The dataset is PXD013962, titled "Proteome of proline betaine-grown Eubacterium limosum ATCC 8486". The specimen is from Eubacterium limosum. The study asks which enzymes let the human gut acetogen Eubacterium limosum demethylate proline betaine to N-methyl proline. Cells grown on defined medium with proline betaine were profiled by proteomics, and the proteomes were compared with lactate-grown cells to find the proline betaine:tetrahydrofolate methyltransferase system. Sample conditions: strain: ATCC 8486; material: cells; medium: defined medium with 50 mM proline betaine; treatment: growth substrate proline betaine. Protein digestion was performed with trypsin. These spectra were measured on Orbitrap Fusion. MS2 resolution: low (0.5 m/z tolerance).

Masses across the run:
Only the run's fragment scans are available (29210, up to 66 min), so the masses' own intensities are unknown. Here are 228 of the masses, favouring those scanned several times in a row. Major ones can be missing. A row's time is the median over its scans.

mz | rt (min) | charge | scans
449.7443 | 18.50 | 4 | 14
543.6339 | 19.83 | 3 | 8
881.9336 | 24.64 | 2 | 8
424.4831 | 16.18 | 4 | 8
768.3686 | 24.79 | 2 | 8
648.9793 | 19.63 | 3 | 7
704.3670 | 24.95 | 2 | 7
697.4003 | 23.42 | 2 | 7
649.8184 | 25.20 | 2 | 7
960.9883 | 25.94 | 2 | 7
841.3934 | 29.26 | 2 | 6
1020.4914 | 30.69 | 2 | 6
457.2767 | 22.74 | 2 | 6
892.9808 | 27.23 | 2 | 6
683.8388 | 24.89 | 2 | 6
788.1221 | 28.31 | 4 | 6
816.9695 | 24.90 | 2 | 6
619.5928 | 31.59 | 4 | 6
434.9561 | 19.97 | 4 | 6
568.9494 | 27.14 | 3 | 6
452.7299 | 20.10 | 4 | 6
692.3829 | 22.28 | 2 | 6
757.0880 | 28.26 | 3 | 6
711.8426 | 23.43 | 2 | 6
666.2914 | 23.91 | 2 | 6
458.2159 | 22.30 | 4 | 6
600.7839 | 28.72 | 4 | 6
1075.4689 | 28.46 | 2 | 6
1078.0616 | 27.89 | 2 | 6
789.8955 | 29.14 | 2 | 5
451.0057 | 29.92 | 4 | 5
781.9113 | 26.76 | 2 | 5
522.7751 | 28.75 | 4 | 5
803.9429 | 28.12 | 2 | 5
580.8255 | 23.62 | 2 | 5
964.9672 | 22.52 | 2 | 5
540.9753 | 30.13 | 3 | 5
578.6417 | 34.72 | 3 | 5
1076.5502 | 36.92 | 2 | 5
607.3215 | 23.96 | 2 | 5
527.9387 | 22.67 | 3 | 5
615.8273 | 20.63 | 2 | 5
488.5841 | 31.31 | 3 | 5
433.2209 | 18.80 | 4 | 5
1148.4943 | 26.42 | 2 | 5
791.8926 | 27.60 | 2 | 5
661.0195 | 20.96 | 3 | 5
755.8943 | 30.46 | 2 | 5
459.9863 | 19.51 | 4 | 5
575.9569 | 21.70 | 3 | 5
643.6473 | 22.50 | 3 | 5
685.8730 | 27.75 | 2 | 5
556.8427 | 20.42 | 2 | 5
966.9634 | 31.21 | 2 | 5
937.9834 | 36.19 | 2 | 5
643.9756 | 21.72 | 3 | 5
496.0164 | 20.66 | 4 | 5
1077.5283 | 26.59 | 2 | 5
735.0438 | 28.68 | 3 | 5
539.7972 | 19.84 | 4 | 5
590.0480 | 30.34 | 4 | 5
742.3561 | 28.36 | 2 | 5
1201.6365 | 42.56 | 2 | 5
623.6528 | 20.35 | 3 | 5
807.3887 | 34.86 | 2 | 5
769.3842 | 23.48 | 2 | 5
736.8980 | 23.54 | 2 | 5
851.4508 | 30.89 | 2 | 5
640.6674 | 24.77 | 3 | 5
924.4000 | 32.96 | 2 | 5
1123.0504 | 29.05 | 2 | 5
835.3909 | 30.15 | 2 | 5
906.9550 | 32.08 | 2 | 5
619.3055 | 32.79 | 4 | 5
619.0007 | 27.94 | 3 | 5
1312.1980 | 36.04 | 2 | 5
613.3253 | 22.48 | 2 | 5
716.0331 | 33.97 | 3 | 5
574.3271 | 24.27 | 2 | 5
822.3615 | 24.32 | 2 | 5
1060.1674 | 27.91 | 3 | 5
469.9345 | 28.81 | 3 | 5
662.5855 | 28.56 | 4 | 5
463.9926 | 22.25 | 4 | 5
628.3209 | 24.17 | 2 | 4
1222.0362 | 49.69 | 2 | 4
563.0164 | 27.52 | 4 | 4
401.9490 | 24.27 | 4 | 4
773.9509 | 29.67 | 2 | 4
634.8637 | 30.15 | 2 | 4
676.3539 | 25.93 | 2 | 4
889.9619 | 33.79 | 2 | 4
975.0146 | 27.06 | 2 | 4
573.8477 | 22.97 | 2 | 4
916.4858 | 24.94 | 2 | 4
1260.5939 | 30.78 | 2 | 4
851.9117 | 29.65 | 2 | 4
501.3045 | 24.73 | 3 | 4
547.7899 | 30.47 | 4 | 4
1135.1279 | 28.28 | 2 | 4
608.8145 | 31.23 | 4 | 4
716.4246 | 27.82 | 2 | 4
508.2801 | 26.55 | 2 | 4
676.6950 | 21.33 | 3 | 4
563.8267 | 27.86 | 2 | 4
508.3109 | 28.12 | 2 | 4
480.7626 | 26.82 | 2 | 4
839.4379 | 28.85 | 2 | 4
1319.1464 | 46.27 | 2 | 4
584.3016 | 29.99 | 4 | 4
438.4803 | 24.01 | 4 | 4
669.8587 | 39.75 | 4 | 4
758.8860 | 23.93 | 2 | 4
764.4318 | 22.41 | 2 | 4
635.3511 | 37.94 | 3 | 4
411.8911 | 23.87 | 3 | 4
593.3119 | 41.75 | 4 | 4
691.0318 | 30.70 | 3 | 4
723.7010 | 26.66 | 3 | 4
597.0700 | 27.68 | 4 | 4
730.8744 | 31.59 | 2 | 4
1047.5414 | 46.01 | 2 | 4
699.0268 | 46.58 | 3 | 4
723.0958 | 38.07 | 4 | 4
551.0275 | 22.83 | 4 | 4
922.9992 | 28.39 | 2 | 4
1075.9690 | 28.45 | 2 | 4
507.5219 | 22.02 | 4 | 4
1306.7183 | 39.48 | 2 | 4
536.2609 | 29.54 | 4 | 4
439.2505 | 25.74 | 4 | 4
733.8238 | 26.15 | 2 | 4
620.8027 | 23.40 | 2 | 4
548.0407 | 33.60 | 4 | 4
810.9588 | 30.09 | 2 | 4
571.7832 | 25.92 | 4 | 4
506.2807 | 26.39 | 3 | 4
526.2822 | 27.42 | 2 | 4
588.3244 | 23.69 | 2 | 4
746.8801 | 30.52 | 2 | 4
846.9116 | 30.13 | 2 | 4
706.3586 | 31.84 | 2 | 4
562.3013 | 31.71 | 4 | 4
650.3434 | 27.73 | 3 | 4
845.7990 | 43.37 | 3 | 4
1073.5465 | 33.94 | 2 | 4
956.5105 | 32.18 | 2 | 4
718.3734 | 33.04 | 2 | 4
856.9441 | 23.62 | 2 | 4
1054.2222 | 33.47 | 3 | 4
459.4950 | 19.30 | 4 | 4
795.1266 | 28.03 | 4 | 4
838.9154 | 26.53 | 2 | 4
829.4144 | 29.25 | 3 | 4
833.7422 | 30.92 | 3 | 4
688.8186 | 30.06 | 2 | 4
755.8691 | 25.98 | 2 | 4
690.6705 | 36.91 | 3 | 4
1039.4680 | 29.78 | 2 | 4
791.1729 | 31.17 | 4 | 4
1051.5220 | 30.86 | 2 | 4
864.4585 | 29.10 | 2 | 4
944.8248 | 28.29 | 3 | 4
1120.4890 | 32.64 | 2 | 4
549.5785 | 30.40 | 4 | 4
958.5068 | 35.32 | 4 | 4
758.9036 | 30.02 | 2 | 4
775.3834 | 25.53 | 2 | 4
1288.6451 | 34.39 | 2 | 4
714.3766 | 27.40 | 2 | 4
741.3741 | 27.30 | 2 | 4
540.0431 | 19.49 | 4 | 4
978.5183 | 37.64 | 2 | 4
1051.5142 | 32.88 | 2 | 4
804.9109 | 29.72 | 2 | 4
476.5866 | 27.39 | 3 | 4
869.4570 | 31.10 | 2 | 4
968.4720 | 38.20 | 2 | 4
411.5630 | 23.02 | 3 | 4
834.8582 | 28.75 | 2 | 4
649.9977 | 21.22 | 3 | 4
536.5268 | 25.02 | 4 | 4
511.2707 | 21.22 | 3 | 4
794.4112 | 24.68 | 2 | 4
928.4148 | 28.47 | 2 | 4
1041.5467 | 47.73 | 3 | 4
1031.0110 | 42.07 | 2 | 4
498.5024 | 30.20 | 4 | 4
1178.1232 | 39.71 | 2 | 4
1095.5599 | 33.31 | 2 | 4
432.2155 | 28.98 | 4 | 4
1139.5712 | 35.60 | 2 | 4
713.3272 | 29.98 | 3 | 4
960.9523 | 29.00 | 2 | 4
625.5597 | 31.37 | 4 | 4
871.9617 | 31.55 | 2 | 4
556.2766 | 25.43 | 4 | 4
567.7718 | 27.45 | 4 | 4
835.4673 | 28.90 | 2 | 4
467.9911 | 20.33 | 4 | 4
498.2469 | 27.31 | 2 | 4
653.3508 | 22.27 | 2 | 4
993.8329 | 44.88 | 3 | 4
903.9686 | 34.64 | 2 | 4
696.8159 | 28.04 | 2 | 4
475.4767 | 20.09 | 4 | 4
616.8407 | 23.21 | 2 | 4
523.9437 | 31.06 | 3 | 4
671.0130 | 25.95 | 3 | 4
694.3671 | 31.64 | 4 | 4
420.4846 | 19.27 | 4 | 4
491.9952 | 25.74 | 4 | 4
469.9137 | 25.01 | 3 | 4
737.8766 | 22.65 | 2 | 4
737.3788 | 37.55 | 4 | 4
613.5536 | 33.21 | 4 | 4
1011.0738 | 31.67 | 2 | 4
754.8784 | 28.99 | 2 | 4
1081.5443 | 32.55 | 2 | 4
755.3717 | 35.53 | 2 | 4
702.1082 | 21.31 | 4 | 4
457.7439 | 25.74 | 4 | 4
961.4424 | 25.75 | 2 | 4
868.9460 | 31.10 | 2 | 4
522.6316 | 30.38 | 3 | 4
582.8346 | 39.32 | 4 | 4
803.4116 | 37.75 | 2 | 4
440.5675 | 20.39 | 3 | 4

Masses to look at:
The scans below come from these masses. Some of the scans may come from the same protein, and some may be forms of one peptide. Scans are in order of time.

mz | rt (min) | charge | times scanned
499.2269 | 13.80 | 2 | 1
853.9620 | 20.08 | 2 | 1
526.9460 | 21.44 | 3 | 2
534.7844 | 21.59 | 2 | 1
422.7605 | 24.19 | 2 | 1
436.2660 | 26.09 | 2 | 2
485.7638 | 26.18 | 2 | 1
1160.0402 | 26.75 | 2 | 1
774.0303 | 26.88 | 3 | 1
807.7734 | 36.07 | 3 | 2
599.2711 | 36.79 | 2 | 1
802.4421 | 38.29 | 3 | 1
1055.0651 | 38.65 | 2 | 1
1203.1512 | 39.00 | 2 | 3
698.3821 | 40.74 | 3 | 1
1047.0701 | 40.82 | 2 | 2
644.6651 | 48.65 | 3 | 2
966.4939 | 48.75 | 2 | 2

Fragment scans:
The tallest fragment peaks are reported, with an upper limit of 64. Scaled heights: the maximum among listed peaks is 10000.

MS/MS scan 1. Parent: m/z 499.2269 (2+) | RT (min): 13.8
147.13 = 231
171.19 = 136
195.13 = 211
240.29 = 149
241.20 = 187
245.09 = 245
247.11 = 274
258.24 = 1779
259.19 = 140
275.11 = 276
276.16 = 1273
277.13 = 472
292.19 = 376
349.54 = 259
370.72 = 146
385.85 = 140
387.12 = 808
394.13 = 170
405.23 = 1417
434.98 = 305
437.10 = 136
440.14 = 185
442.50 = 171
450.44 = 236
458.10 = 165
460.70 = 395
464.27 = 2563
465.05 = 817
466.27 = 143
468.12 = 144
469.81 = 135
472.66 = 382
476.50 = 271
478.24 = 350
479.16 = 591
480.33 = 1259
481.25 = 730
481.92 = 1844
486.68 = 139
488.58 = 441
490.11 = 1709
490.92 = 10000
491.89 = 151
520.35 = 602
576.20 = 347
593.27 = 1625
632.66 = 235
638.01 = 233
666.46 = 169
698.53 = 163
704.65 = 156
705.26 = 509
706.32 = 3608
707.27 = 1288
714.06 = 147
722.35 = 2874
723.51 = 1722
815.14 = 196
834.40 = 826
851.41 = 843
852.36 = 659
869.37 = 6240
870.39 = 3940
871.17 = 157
Interpretation: KYGEDEEK (very strong, 99%)
From: HDIG domain-containing protein (B2M23_12530, A0AAC9QV76)
Peak assignments: {"869.37": "y7", "870.39": "y7 13C", "706.32": "y6", "722.35": "b6", "258.24": "y2-H2O", "723.51": "b6 13C", "490.11": "precursor-H2O(2+)", "593.27": "b5", "405.23": "y3", "707.27": "y6 13C", "276.16": "y2", "851.41": "b7", "834.40": "b7-NH3", "387.12": "y3-H2O", "520.35": "y4", "705.26": "b6-NH3", "292.19": "b2", "478.24": "b4", "576.20": "b5-NH3", "275.11": "b2-NH3", "147.13": "y1"}

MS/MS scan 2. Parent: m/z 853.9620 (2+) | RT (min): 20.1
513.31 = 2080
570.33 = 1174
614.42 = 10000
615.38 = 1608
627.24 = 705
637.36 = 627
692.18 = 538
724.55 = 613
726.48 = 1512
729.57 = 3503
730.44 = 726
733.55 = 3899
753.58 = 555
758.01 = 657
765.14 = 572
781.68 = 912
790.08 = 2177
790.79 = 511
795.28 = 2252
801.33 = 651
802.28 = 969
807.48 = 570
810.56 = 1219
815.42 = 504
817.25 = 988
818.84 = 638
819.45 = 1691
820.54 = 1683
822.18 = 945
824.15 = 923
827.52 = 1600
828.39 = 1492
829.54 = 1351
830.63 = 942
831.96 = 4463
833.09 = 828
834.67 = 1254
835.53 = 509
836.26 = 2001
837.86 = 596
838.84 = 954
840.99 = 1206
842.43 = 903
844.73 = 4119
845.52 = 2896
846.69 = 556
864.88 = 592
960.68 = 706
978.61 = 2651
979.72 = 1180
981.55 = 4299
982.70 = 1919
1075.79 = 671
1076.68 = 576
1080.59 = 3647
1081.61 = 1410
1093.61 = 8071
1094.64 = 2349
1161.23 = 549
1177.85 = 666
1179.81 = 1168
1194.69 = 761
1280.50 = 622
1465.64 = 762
Interpretation: KIGQTVVHDDTPQIR (very strong, 99%)
From: Large ribosomal subunit protein uL30 (rpmD, A0A0U3FNC3)
Peak assignments: {"614.42": "y5", "1093.61": "b10", "981.55": "y8", "844.73": "precursor-H2O(2+)", "733.55": "y13(2+)", "1080.59": "y9", "729.57": "y6", "978.61": "b9", "1094.64": "b10 13C", "790.08": "y14(2+)", "513.31": "y4", "982.70": "y8 13C", "615.38": "y5 13C", "827.52": "y7-NH3", "726.48": "b7", "1081.61": "y9 13C", "979.72": "b9 13C", "1179.81": "y10", "1194.69": "b11", "730.44": "y6 13C", "960.68": "b9-H2O", "724.55": "y13-H2O(2+)"}

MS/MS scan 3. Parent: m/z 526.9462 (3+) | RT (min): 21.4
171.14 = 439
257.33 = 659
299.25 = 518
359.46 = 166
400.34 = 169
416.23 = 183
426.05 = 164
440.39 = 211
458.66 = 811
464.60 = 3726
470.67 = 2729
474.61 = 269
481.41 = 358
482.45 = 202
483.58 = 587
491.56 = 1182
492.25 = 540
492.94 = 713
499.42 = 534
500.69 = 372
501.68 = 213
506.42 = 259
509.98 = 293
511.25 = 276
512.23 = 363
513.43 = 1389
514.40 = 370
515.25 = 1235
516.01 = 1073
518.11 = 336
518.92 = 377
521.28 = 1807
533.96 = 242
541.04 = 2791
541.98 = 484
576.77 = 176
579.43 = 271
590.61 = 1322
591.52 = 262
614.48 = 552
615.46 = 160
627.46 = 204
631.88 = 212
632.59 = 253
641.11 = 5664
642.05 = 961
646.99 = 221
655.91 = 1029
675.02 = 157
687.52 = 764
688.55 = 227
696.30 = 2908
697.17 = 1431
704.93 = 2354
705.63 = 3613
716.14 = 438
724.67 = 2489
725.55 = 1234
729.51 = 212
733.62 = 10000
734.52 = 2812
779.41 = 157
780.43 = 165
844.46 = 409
Compared with scan 2, this peptide measures about 128.09 Da lighter. The peaks in common include that scan's y4, y5, y6 and y13(2+).
Interpretation: IGQTVVHDDTPQIR (very strong, 99%)
From: Large ribosomal subunit protein uL30 (rpmD, A0A0U3FNC3)
Peak assignments: {"733.62": "y13(2+)", "641.11": "y11(2+)", "541.04": "y9(2+)", "470.67": "y12(3+)", "704.93": "y12(2+)", "521.28": "precursor-H2O(3+)", "513.43": "y4", "590.61": "y10(2+)", "491.56": "y8(2+)", "614.48": "y5", "499.42": "b5", "299.25": "b3", "171.14": "b2", "844.46": "y7", "514.40": "y4 13C", "533.96": "b10(2+)", "729.51": "y6", "615.46": "y5 13C"}

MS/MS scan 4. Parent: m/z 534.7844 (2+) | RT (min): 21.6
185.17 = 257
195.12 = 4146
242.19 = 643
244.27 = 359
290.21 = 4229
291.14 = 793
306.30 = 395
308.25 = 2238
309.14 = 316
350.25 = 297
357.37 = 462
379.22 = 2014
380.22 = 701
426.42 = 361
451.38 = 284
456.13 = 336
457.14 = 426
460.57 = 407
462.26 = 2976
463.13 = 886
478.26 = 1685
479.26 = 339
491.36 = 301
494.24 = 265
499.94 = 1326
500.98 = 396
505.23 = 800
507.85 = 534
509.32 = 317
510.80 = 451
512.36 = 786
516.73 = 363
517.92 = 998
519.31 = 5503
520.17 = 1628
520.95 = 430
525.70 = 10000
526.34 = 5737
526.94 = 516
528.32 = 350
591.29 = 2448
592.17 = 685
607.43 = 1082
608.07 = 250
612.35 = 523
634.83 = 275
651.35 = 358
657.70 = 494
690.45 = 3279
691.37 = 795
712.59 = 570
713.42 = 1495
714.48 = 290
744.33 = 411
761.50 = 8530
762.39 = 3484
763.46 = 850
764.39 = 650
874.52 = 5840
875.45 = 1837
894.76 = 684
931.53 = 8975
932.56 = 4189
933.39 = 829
Interpretation: HGLAVEGVMR (very strong, 99%)
From: HDIG domain-containing protein (B2M23_12530, A0AAC9QV76)
Peak assignments: {"525.70": "precursor-H2O(2+)", "931.53": "y9", "761.50": "y7", "874.52": "y8", "290.21": "b3-H2O", "932.56": "y9 13C", "195.12": "b2", "762.39": "y7 13C", "690.45": "y6", "462.26": "y4", "591.29": "y5", "308.25": "b3", "379.22": "b4", "875.45": "y8 13C", "478.26": "b5", "607.43": "b6", "463.13": "y4 13C", "763.46": "b8", "691.37": "y6 13C", "380.22": "b4 13C", "592.17": "y5 13C", "744.33": "y7-NH3", "306.30": "y2", "479.26": "b5 13C"}

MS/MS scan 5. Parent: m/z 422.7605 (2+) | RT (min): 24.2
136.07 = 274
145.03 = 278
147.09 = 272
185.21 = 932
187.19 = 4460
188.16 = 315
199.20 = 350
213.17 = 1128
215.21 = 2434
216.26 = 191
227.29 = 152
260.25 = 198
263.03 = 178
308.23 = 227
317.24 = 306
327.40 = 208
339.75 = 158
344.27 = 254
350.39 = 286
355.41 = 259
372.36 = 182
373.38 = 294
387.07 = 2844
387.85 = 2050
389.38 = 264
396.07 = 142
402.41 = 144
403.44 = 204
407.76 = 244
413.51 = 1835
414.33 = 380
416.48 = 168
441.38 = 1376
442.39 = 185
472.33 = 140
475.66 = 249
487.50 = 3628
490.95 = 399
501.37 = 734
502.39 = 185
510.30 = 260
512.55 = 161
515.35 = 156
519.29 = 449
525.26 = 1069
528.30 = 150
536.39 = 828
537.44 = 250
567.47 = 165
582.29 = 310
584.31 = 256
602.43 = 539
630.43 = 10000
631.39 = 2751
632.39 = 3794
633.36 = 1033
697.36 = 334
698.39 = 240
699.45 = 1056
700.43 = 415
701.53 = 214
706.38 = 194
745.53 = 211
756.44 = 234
Interpretation: TIEALGLK (strong, 95%)
From: Large ribosomal subunit protein uL30 (rpmD, A0A0U3FNC3)
Peak assignments: {"630.43": "y6", "187.19": "a2", "631.39": "y6 13C", "215.21": "b2", "501.37": "y5", "317.24": "y3", "147.09": "y1", "510.30": "b5-H2O", "344.27": "b3", "502.39": "y5 13C"}

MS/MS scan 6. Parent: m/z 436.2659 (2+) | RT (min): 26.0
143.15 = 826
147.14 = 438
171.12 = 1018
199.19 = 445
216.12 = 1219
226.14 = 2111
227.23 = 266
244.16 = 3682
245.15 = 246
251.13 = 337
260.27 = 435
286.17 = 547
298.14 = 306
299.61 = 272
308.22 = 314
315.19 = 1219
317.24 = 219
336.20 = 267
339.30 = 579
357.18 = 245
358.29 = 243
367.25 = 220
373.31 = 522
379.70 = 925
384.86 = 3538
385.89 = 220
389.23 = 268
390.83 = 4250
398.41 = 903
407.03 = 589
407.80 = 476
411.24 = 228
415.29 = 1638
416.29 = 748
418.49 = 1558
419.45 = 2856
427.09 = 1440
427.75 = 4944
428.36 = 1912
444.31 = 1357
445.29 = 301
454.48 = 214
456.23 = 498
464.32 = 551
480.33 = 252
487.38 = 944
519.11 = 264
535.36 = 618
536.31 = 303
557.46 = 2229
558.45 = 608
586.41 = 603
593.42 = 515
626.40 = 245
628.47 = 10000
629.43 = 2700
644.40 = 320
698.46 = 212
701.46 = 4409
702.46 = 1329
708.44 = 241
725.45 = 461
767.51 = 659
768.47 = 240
Interpretation: NEALALLK (very strong, 99%)
From: HDIG domain-containing protein (B2M23_12530, A0AAC9QV76)
Peak assignments: {"628.47": "y6", "427.75": "precursor-H2O(2+)", "244.16": "b2", "629.43": "y6 13C", "557.46": "y5", "226.14": "b2-H2O", "428.36": "b4", "444.31": "y4", "216.12": "a2", "315.19": "b3", "558.45": "y5 13C", "373.31": "y3", "725.45": "b7", "147.14": "y1", "260.27": "y2", "298.14": "b3-NH3", "445.29": "y4 13C", "708.44": "b7-NH3", "411.24": "b4-NH3"}

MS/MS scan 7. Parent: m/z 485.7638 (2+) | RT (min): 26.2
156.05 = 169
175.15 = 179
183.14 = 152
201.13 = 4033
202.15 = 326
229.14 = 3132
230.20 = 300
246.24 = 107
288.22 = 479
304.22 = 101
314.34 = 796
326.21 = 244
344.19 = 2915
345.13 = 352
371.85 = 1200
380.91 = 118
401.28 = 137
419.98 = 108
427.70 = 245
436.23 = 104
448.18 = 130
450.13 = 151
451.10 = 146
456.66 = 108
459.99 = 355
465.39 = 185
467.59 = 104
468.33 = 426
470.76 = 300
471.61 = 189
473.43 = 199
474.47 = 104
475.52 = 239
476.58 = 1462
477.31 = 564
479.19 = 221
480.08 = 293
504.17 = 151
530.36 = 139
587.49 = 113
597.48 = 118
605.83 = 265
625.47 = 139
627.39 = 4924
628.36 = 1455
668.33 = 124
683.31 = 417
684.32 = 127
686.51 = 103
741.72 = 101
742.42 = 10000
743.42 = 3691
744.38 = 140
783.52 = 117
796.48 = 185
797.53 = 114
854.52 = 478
Interpretation: DIDPEIIR (very strong, 99%)
From: HDIG domain-containing protein (B2M23_12530, A0AAC9QV76)
Peak assignments: {"742.42": "y6", "627.39": "y5", "201.13": "a2", "743.42": "y6 13C", "229.14": "b2", "344.19": "b3", "476.58": "precursor-H2O(2+)", "628.36": "y5 13C", "371.85": "y6(2+)", "314.34": "y5(2+)", "288.22": "y2", "683.31": "b6", "326.21": "b3-H2O", "684.32": "b6 13C"}

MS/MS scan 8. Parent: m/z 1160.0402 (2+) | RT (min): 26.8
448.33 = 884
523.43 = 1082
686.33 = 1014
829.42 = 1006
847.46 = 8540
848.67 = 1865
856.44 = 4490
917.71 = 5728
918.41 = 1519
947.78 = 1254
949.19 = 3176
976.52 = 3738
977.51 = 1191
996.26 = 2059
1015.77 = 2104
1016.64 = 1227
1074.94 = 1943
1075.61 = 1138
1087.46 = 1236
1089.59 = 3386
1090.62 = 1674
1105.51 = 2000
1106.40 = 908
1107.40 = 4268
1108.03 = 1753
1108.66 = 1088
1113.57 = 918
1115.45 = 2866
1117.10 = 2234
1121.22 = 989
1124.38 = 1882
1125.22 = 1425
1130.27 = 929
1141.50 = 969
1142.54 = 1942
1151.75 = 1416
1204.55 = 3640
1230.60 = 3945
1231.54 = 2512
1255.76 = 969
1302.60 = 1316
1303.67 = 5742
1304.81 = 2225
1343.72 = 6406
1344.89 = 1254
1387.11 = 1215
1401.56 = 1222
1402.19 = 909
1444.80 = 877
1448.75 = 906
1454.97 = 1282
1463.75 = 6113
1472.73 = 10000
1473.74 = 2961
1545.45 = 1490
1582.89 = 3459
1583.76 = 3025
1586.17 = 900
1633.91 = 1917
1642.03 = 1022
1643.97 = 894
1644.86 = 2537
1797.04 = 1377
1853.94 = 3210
Interpretation: AVASHGYGIC(cam)VDIEPQSQMEK (very strong, 99%)
From: HDIG domain-containing protein (B2M23_12530, A0AAC9QV76)
Peak assignments: {"1472.73": "b14", "847.46": "y7", "1343.72": "b13", "1463.75": "y12", "1303.67": "y11", "856.44": "b9", "1230.60": "b12", "976.52": "y8", "1204.55": "y10", "1089.59": "y9", "1853.94": "y16", "1473.74": "b14 13C", "1231.54": "b12 13C", "1304.81": "y11 13C", "996.26": "y17(2+)", "1074.94": "y19(2+)", "1633.91": "y14", "1090.62": "y9 13C", "1344.89": "b13 13C", "977.51": "y8 13C", "523.43": "b6", "686.33": "b7", "829.42": "y7-H2O", "448.33": "b5-H2O"}

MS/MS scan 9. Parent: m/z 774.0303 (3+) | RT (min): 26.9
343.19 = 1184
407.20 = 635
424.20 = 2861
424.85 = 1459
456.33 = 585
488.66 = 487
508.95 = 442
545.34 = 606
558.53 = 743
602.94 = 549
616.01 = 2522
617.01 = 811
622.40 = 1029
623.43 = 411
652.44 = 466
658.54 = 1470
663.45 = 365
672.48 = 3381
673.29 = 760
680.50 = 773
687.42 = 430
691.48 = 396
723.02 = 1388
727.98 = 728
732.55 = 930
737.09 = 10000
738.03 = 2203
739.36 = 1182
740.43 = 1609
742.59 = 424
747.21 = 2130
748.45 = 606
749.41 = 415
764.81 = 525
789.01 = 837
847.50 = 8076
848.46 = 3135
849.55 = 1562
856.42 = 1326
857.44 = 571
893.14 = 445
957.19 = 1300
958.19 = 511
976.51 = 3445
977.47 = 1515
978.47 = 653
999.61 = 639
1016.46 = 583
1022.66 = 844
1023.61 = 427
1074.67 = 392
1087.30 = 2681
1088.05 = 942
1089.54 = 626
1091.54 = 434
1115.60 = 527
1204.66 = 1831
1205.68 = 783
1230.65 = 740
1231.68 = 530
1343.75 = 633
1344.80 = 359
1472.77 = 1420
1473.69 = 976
Interpretation: AVASHGYGIC(cam)VDIEPQSQMEK with an M+1 precursor (very strong, 99%)
From: HDIG domain-containing protein (B2M23_12530, A0AAC9QV76)
Peak assignments: {"737.09": "b14(2+)", "847.50": "y7", "976.51": "y8", "672.48": "b13(2+)", "848.46": "y7 13C", "424.20": "y7(2+)", "1087.30": "b20(2+)", "616.01": "b12(2+)", "1204.66": "y10", "977.47": "y8 13C", "1472.77": "b14", "856.42": "b9", "957.19": "b18(2+)", "622.40": "y5", "1473.69": "b14 13C", "732.55": "y12(2+)", "1022.66": "b19(2+)", "789.01": "y13(2+)", "1205.68": "y10 13C", "558.53": "b11(2+)", "1230.65": "b12", "727.98": "b14-H2O(2+)", "407.20": "y3", "1343.75": "b13", "1089.54": "y9", "545.34": "y9(2+)", "1016.46": "b10", "857.44": "b9 13C", "602.94": "y10(2+)", "1231.68": "b12 13C", "1115.60": "b11", "652.44": "y11(2+)", "893.14": "b17(2+)", "508.95": "b10(2+)", "623.43": "y5 13C", "663.45": "b13-H2O(2+)", "1344.80": "b13 13C"}

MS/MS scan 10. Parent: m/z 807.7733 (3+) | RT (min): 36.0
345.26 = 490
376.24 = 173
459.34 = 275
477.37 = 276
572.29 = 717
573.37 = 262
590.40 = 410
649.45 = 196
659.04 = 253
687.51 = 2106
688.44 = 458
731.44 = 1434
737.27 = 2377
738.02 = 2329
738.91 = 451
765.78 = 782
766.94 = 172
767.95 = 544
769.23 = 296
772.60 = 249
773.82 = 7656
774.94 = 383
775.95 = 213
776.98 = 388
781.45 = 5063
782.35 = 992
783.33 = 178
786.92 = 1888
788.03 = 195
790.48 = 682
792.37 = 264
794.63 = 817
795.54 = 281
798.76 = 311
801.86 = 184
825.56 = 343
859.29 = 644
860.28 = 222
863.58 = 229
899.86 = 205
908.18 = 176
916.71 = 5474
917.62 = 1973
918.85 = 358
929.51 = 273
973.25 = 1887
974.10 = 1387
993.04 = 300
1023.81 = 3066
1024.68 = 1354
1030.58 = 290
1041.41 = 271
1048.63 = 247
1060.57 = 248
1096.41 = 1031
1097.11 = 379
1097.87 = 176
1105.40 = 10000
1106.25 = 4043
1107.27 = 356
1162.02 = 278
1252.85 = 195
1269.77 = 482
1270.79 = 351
Interpretation: VLYTIDELTGLVNATAIM(ox)RPSK (strong, 90%)
From: HDIG domain-containing protein (B2M23_12530, A0AAC9QV76)
Peak assignments: {"1105.40": "y20(2+) or b10", "916.71": "y17(2+)", "1023.81": "y19(2+)", "737.27": "y20(3+)", "738.02": "y14(2+)", "687.51": "y13(2+)", "973.25": "y18(2+)", "731.44": "y20-H2O(3+) or y20-NH3(3+)", "1096.41": "y20-H2O(2+) or y20-NH3(2+)", "794.63": "y15(2+)", "572.29": "b5-H2O", "590.40": "b5", "1030.58": "b9-H2O", "477.37": "b4", "459.34": "b4-H2O", "929.51": "b8-H2O", "573.37": "b5-H2O 13C", "659.04": "y12(2+)", "1048.63": "b9", "376.24": "b3"}

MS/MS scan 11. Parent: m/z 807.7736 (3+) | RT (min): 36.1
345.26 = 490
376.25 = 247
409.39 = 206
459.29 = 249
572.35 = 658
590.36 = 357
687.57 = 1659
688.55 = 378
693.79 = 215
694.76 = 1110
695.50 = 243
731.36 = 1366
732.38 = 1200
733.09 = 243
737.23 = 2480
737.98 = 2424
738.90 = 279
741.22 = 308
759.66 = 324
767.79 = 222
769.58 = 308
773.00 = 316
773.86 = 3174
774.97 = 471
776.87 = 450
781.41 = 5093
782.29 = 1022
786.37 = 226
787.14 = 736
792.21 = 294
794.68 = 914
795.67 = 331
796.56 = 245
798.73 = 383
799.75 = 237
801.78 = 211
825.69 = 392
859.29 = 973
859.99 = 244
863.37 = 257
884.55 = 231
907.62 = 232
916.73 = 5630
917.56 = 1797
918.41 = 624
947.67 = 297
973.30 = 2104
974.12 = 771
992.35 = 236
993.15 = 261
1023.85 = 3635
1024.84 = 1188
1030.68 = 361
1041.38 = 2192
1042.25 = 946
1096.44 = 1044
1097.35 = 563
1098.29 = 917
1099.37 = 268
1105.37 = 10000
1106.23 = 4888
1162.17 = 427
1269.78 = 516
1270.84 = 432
The same precursor as scan 10 and at about the same time. The peaks in common include that scan's b3, b5, y13(2+), y15(2+), y17(2+), y18(2+), y19(2+) and y20(3+).
Interpretation: VLYTIDELTGLVNATAIM(ox)RPSK (strong, 90%)
From: HDIG domain-containing protein (B2M23_12530, A0AAC9QV76)
Peak assignments: {"1105.37": "y20(2+)", "916.73": "y17(2+)", "1023.85": "y19(2+)", "737.23": "y20(3+)", "973.30": "y18(2+)", "687.57": "y13(2+)", "1096.44": "y20-H2O(2+) or y20-NH3(2+)", "859.29": "y16(2+)", "794.68": "y15(2+)", "572.35": "b5-H2O", "590.36": "b5", "947.67": "b8", "459.29": "b4-H2O", "376.25": "b3"}

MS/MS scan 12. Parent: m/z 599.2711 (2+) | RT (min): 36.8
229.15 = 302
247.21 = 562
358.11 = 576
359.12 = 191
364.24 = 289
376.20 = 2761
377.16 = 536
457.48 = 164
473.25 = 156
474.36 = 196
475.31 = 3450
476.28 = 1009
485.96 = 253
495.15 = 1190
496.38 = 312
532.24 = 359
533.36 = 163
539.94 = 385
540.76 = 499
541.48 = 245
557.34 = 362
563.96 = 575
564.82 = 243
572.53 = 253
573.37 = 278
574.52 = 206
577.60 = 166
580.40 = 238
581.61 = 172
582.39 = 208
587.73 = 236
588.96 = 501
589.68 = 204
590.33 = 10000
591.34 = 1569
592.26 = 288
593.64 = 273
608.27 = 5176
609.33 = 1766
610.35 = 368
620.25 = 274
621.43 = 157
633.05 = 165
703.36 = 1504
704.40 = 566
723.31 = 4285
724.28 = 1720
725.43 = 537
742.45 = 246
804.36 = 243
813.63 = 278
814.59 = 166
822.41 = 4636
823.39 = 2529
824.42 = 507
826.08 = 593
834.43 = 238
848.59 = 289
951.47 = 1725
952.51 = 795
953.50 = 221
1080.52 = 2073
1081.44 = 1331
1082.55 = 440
Interpretation: TDFMLDVEEV (very strong, 99%)
From: Large ribosomal subunit protein uL30 (rpmD, A0A0U3FNC3)
Peak assignments: {"608.27": "b5", "822.41": "b7", "723.31": "b6", "475.31": "y4", "376.20": "y3", "823.39": "b7 13C", "1080.52": "b9", "609.33": "b5 13C", "951.47": "b8", "724.28": "b6 13C", "703.36": "y6", "1081.44": "b9 13C", "495.15": "b4", "476.28": "y4 13C", "952.51": "b8 13C", "358.11": "y3-H2O", "704.40": "y6 13C", "247.21": "y2", "377.16": "y3 13C", "229.15": "y2-H2O", "364.24": "b3", "804.36": "b7-H2O", "834.43": "y7", "359.12": "y3-H2O 13C"}

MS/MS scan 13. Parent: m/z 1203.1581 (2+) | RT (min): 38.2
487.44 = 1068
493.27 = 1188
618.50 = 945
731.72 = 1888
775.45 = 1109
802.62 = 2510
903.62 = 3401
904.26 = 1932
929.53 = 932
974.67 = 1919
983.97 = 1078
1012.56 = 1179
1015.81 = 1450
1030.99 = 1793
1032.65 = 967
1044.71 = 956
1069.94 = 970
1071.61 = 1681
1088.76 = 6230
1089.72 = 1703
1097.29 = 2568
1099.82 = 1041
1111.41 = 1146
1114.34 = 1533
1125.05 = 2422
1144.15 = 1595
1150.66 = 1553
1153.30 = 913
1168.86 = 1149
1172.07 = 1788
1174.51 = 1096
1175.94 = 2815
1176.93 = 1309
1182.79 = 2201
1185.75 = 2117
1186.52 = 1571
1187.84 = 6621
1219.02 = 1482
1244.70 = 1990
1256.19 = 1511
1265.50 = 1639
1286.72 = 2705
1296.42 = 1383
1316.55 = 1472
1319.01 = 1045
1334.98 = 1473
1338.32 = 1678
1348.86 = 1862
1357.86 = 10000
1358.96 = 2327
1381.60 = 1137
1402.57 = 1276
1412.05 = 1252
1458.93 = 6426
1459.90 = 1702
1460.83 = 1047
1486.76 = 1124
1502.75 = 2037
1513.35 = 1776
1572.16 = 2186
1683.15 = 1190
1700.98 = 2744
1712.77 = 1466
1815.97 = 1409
Interpretation: VLYTIDELTGLVNATAIMRPSK (very strong, 99%)
From: HDIG domain-containing protein (B2M23_12530, A0AAC9QV76)
Peak assignments: {"1357.86": "y13", "1187.84": "y11", "1458.93": "y14", "1088.76": "y10", "903.62": "y8", "1700.98": "y16", "1097.29": "y20(2+)", "802.62": "y7", "1358.96": "y13 13C", "1572.16": "y15", "1502.75": "b14", "974.67": "y9", "731.72": "y6", "1089.72": "y10 13C", "1459.90": "y14 13C", "1071.61": "y10-NH3", "1015.81": "y19(2+)", "1815.97": "y17", "487.44": "y4", "618.50": "y5", "929.53": "b8-H2O"}

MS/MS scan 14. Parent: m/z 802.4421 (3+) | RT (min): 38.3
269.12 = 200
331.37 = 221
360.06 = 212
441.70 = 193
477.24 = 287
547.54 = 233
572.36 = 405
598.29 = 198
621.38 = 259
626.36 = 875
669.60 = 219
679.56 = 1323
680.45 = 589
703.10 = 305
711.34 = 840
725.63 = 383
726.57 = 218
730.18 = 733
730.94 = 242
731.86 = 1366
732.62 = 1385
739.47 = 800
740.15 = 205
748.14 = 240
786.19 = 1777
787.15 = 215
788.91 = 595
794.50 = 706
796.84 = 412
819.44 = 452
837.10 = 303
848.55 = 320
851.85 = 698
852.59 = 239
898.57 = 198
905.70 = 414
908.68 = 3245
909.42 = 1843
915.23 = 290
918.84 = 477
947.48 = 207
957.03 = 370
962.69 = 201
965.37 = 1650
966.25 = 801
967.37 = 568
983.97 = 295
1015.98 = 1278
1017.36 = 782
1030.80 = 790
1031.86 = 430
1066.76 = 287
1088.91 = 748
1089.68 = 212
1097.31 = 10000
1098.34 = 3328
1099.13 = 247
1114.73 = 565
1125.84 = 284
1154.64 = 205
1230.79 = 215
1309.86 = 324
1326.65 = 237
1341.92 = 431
Compared with scan 10, the neutral mass is about 15.99 Da lighter. Shared peaks include that scan's b4. Shifted by that mass, divided by the ion's charge: scan 10's y13(2+) to 679.56, y14(2+) to 730.18, y15(2+) to 786.19, y17(2+) to 908.68, y18(2+) to 965.37.
Interpretation: VLYTIDELTGLVNATAIMRPSK (strong, 90%)
From: HDIG domain-containing protein (B2M23_12530, A0AAC9QV76)
Peak assignments: {"1097.31": "y20(2+)", "908.68": "y17(2+)", "786.19": "y15(2+)", "965.37": "y18(2+)", "731.86": "y20(3+)", "679.56": "y13(2+)", "1015.98": "y19(2+)", "730.18": "y14(2+)", "572.36": "b5-H2O", "477.24": "b4", "331.37": "y3", "947.48": "b8"}

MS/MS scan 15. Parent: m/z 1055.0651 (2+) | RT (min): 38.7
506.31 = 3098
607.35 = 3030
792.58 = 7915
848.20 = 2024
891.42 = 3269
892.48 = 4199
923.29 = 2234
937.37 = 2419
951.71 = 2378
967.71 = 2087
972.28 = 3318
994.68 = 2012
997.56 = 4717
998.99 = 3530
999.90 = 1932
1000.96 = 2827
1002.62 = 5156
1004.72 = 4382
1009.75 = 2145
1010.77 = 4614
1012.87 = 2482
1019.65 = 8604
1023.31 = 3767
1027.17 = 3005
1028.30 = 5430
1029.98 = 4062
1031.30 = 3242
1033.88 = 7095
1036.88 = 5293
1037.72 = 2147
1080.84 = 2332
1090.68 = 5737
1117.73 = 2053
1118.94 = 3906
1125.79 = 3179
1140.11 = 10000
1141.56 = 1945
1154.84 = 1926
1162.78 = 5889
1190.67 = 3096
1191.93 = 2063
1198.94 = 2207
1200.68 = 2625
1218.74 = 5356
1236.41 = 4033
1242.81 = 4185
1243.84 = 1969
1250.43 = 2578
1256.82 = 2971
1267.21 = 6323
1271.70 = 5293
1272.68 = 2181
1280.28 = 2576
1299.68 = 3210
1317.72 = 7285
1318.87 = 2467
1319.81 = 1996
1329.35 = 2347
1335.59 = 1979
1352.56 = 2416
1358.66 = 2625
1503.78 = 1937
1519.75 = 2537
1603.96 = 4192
Relative to scan 13, this peptide measures about 296.19 Da lighter. Shifted by that mass: scan 13's y7 to 506.31 (y4 here), y8 to 607.35 (y5 here), y10 to 792.58 (y7 here), y14 to 1162.78 (y11 here), y17 to 1519.75 (y14 here).
Interpretation: VLYTIDELTGLVNATAIM(ox)R (strong, 85%) / something else (very weak, 15%)
From: HDIG domain-containing protein (B2M23_12530, A0AAC9QV76)
Peak assignments: {"792.58": "y7", "1317.72": "b12", "1162.78": "y11", "1218.74": "b11", "1004.72": "y9", "1603.96": "b15", "506.31": "y4", "607.35": "y5", "1200.68": "b11-H2O", "1519.75": "y14", "1318.87": "b12 13C"}

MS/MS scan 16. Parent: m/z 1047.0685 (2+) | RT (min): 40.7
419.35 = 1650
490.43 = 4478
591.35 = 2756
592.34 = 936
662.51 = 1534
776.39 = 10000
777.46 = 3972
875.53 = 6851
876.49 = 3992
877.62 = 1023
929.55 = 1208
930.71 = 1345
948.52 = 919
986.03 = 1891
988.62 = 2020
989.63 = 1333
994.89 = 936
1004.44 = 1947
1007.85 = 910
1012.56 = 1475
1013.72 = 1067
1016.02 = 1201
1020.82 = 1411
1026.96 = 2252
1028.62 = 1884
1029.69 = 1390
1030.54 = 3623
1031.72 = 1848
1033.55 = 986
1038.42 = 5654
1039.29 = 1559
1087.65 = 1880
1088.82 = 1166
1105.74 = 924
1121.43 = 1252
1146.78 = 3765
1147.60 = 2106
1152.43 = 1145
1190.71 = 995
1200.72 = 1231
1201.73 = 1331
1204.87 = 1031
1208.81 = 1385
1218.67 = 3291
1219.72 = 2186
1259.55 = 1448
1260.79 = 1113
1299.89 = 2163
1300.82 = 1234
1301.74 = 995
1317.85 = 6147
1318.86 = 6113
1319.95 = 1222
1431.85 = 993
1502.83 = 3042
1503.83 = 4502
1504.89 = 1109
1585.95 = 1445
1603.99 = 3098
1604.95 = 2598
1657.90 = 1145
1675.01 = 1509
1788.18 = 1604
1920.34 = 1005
Against scan 15, the neutral mass is about 15.99 Da lighter. Shared peaks include that scan's b11, b12 and b15. Shifted by that mass: that scan's y4 to 490.43, y5 to 591.35, y7 to 776.39, y9 to 988.62, y11 to 1146.78.
Interpretation: VLYTIDELTGLVNATAIMR (very strong, 99%)
From: HDIG domain-containing protein (B2M23_12530, A0AAC9QV76)
Peak assignments: {"776.39": "y7", "875.53": "y8", "1317.85": "b12", "1318.86": "b12 13C", "1038.42": "precursor-H2O(2+)", "1503.83": "y14", "490.43": "y4", "876.49": "y8 13C", "777.46": "y7 13C", "1146.78": "y11", "1030.54": "b9-H2O", "1218.67": "b11", "1603.99": "b15", "1502.83": "b14", "591.35": "y5", "1604.95": "b15 13C", "1219.72": "b11 13C", "1147.60": "y11 13C", "988.62": "y9", "1028.62": "y10-NH3", "1087.65": "b10-H2O", "1031.72": "b9-H2O 13C", "419.35": "y3", "1788.18": "b17", "662.51": "y6", "1675.01": "b16", "1585.95": "b15-H2O", "1029.69": "y10-NH3 13C", "989.63": "y9 13C", "1200.72": "b11-H2O", "929.55": "b8-H2O", "1088.82": "b10-H2O 13C", "1657.90": "b16-NH3", "1504.89": "y14 13C", "1190.71": "a11", "1431.85": "b13", "592.34": "y5 13C", "1105.74": "b10"}

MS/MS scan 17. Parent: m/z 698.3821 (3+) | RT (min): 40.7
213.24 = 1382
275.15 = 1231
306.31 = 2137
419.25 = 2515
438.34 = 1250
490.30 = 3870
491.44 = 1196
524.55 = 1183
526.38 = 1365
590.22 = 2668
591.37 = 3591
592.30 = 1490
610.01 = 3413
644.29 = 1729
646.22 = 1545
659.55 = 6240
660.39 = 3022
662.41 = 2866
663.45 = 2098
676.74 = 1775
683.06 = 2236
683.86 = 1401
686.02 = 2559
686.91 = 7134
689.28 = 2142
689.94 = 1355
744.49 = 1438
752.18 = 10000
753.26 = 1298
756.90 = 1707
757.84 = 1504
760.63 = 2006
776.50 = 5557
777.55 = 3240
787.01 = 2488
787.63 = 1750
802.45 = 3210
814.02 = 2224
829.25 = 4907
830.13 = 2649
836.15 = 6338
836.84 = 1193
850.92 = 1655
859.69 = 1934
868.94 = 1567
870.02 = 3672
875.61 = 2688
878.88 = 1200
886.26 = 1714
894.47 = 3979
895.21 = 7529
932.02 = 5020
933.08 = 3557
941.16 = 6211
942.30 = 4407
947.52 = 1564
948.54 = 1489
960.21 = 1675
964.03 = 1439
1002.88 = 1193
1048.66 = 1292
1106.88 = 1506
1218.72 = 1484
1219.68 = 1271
The same neutral mass as scan 16, at another charge and at about the same time. Recurring here: scan 16's b11, y3, y4, y5, y6, y7 and y8.
Interpretation: VLYTIDELTGLVNATAIMR (very strong, 99%)
From: HDIG domain-containing protein (B2M23_12530, A0AAC9QV76)
Peak assignments: {"752.18": "b14(2+)", "659.55": "b12(2+)", "941.16": "y17(2+)", "776.50": "y7", "829.25": "b16-H2O(2+)", "894.47": "b17(2+)", "490.30": "y4", "591.37": "y5", "610.01": "b11(2+)", "777.55": "y7 13C", "802.45": "b15(2+)", "662.41": "y6", "875.61": "y8", "686.02": "y13-H2O(2+)", "419.25": "y3", "306.31": "y2", "859.69": "y16(2+)", "960.21": "b18(2+)", "947.52": "b8", "592.30": "y5 13C", "1218.72": "b11", "213.24": "b2", "1048.66": "b9", "1219.68": "b11 13C", "438.34": "y8(2+)", "491.44": "y4 13C"}

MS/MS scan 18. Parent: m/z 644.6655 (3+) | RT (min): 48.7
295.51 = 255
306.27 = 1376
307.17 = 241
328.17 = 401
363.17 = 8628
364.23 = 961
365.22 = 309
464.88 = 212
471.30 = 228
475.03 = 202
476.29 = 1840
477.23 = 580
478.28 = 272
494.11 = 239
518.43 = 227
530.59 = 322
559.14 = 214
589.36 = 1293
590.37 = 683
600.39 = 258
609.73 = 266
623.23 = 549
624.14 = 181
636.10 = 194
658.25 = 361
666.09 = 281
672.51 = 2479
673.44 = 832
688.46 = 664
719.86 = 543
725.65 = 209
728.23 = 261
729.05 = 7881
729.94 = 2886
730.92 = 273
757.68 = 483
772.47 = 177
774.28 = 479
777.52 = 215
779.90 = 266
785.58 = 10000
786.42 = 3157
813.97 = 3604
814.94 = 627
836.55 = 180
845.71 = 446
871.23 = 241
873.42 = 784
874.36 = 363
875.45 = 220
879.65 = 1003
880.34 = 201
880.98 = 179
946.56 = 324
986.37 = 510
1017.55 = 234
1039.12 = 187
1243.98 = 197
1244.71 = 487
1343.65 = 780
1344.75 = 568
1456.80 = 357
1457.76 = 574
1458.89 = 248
Interpretation: LEMDLGDVIEEVILGMR (very strong, 99%)
From: HDIG domain-containing protein (B2M23_12530, A0AAC9QV76)
Peak assignments: {"785.58": "b14(2+)", "363.17": "y3", "729.05": "b13(2+)", "813.97": "b15(2+)", "672.51": "b12(2+)", "476.29": "y4", "306.27": "y2", "589.36": "y5", "879.65": "b16(2+)", "364.23": "y3 13C", "873.42": "b8", "1343.65": "b12", "688.46": "y6", "477.23": "y4 13C", "1344.75": "b12 13C", "719.86": "b13-H2O(2+)", "986.37": "b9", "1244.71": "b11", "774.28": "b7", "874.36": "b8 13C", "1456.80": "b13", "946.56": "y8", "666.09": "y12(2+)", "779.90": "y14(2+)", "471.30": "b4-H2O"}

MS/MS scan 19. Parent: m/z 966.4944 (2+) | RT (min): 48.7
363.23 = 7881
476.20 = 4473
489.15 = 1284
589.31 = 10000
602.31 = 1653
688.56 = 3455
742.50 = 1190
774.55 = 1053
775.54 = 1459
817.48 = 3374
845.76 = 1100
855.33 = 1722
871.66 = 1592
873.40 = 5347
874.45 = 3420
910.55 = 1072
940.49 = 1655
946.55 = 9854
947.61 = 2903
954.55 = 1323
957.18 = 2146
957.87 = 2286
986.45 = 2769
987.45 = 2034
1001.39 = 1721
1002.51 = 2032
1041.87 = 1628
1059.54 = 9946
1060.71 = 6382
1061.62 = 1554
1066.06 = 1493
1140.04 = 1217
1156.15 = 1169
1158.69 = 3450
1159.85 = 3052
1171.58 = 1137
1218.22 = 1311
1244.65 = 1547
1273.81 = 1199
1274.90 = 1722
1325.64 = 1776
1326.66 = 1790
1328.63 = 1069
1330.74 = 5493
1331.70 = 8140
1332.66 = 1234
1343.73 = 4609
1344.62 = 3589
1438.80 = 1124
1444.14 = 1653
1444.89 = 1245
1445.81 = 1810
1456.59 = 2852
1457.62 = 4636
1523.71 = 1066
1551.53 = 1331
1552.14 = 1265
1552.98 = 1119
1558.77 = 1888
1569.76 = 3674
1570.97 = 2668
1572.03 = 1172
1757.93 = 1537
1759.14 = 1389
The same neutral mass as scan 18, at another charge and at about the same time. Shared peaks include scan 18's b11, b12, b13, y3, y4, y5, y6 and y8.
Interpretation: LEMDLGDVIEEVILGMR (very strong, 99%)
From: HDIG domain-containing protein (B2M23_12530, A0AAC9QV76)
Peak assignments: {"589.31": "y5", "1059.54": "y9", "946.55": "y8", "363.23": "y3", "1060.71": "y9 13C", "1330.74": "y12", "873.40": "b8", "1343.73": "b12", "476.20": "y4", "1569.76": "b14", "1344.62": "b12 13C", "688.56": "y6", "1158.69": "y10", "874.45": "b8 13C", "817.48": "y7", "1159.85": "y10 13C", "947.61": "y8 13C", "1456.59": "b13", "986.45": "b9", "987.45": "b9 13C", "1558.77": "y14", "1325.64": "b12-H2O", "855.33": "b8-H2O", "602.31": "b5", "1244.65": "b11", "1757.93": "b16", "489.15": "b4", "1273.81": "y11", "1438.80": "b13-H2O"}

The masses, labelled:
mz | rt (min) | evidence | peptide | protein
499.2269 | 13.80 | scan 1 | KYGEDEEK | HDIG domain-containing protein (A0AAC9QV76)
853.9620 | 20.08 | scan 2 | KIGQTVVHDDTPQIR | rpmD
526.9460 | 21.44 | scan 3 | IGQTVVHDDTPQIR | rpmD
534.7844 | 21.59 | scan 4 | HGLAVEGVMR | HDIG domain-containing protein (A0AAC9QV76)
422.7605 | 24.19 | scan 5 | TIEALGLK | rpmD
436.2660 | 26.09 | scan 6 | NEALALLK | HDIG domain-containing protein (A0AAC9QV76)
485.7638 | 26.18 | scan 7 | DIDPEIIR | HDIG domain-containing protein (A0AAC9QV76)
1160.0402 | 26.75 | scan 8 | AVASHGYGIC(cam)VDIEPQSQMEK | HDIG domain-containing protein (A0AAC9QV76)
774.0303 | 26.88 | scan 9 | AVASHGYGIC(cam)VDIEPQSQMEK with an M+1 precursor | HDIG domain-containing protein (A0AAC9QV76)
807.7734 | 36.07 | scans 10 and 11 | VLYTIDELTGLVNATAIM(ox)RPSK | HDIG domain-containing protein (A0AAC9QV76)
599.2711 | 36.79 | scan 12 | TDFMLDVEEV | rpmD
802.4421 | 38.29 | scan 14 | VLYTIDELTGLVNATAIMRPSK | HDIG domain-containing protein (A0AAC9QV76)
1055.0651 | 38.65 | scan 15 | VLYTIDELTGLVNATAIM(ox)R | HDIG domain-containing protein (A0AAC9QV76)
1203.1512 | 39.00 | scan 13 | VLYTIDELTGLVNATAIMRPSK | HDIG domain-containing protein (A0AAC9QV76)
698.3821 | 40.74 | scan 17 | VLYTIDELTGLVNATAIMR | HDIG domain-containing protein (A0AAC9QV76)
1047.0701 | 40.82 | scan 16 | VLYTIDELTGLVNATAIMR | HDIG domain-containing protein (A0AAC9QV76)
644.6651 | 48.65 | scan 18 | LEMDLGDVIEEVILGMR | HDIG domain-containing protein (A0AAC9QV76)
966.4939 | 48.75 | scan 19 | LEMDLGDVIEEVILGMR | HDIG domain-containing protein (A0AAC9QV76)

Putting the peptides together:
- Scans 1, 4, 6, 7, 8, 9, 10, 11, 13, 14, 15, 16, 17, 18 and 19: 8 peptides of HDIG domain-containing protein (B2M23_12530, A0AAC9QV76). These scans cover residues 8-15, 26-35, 40-47, 78-128 and 163-179 of its 193 residues.
- Scans 2, 3, 5 and 12: 4 peptides of Large ribosomal subunit protein uL30 (rpmD, A0A0U3FNC3). These scans cover residues 23-45 and 51-60 of its 60 residues.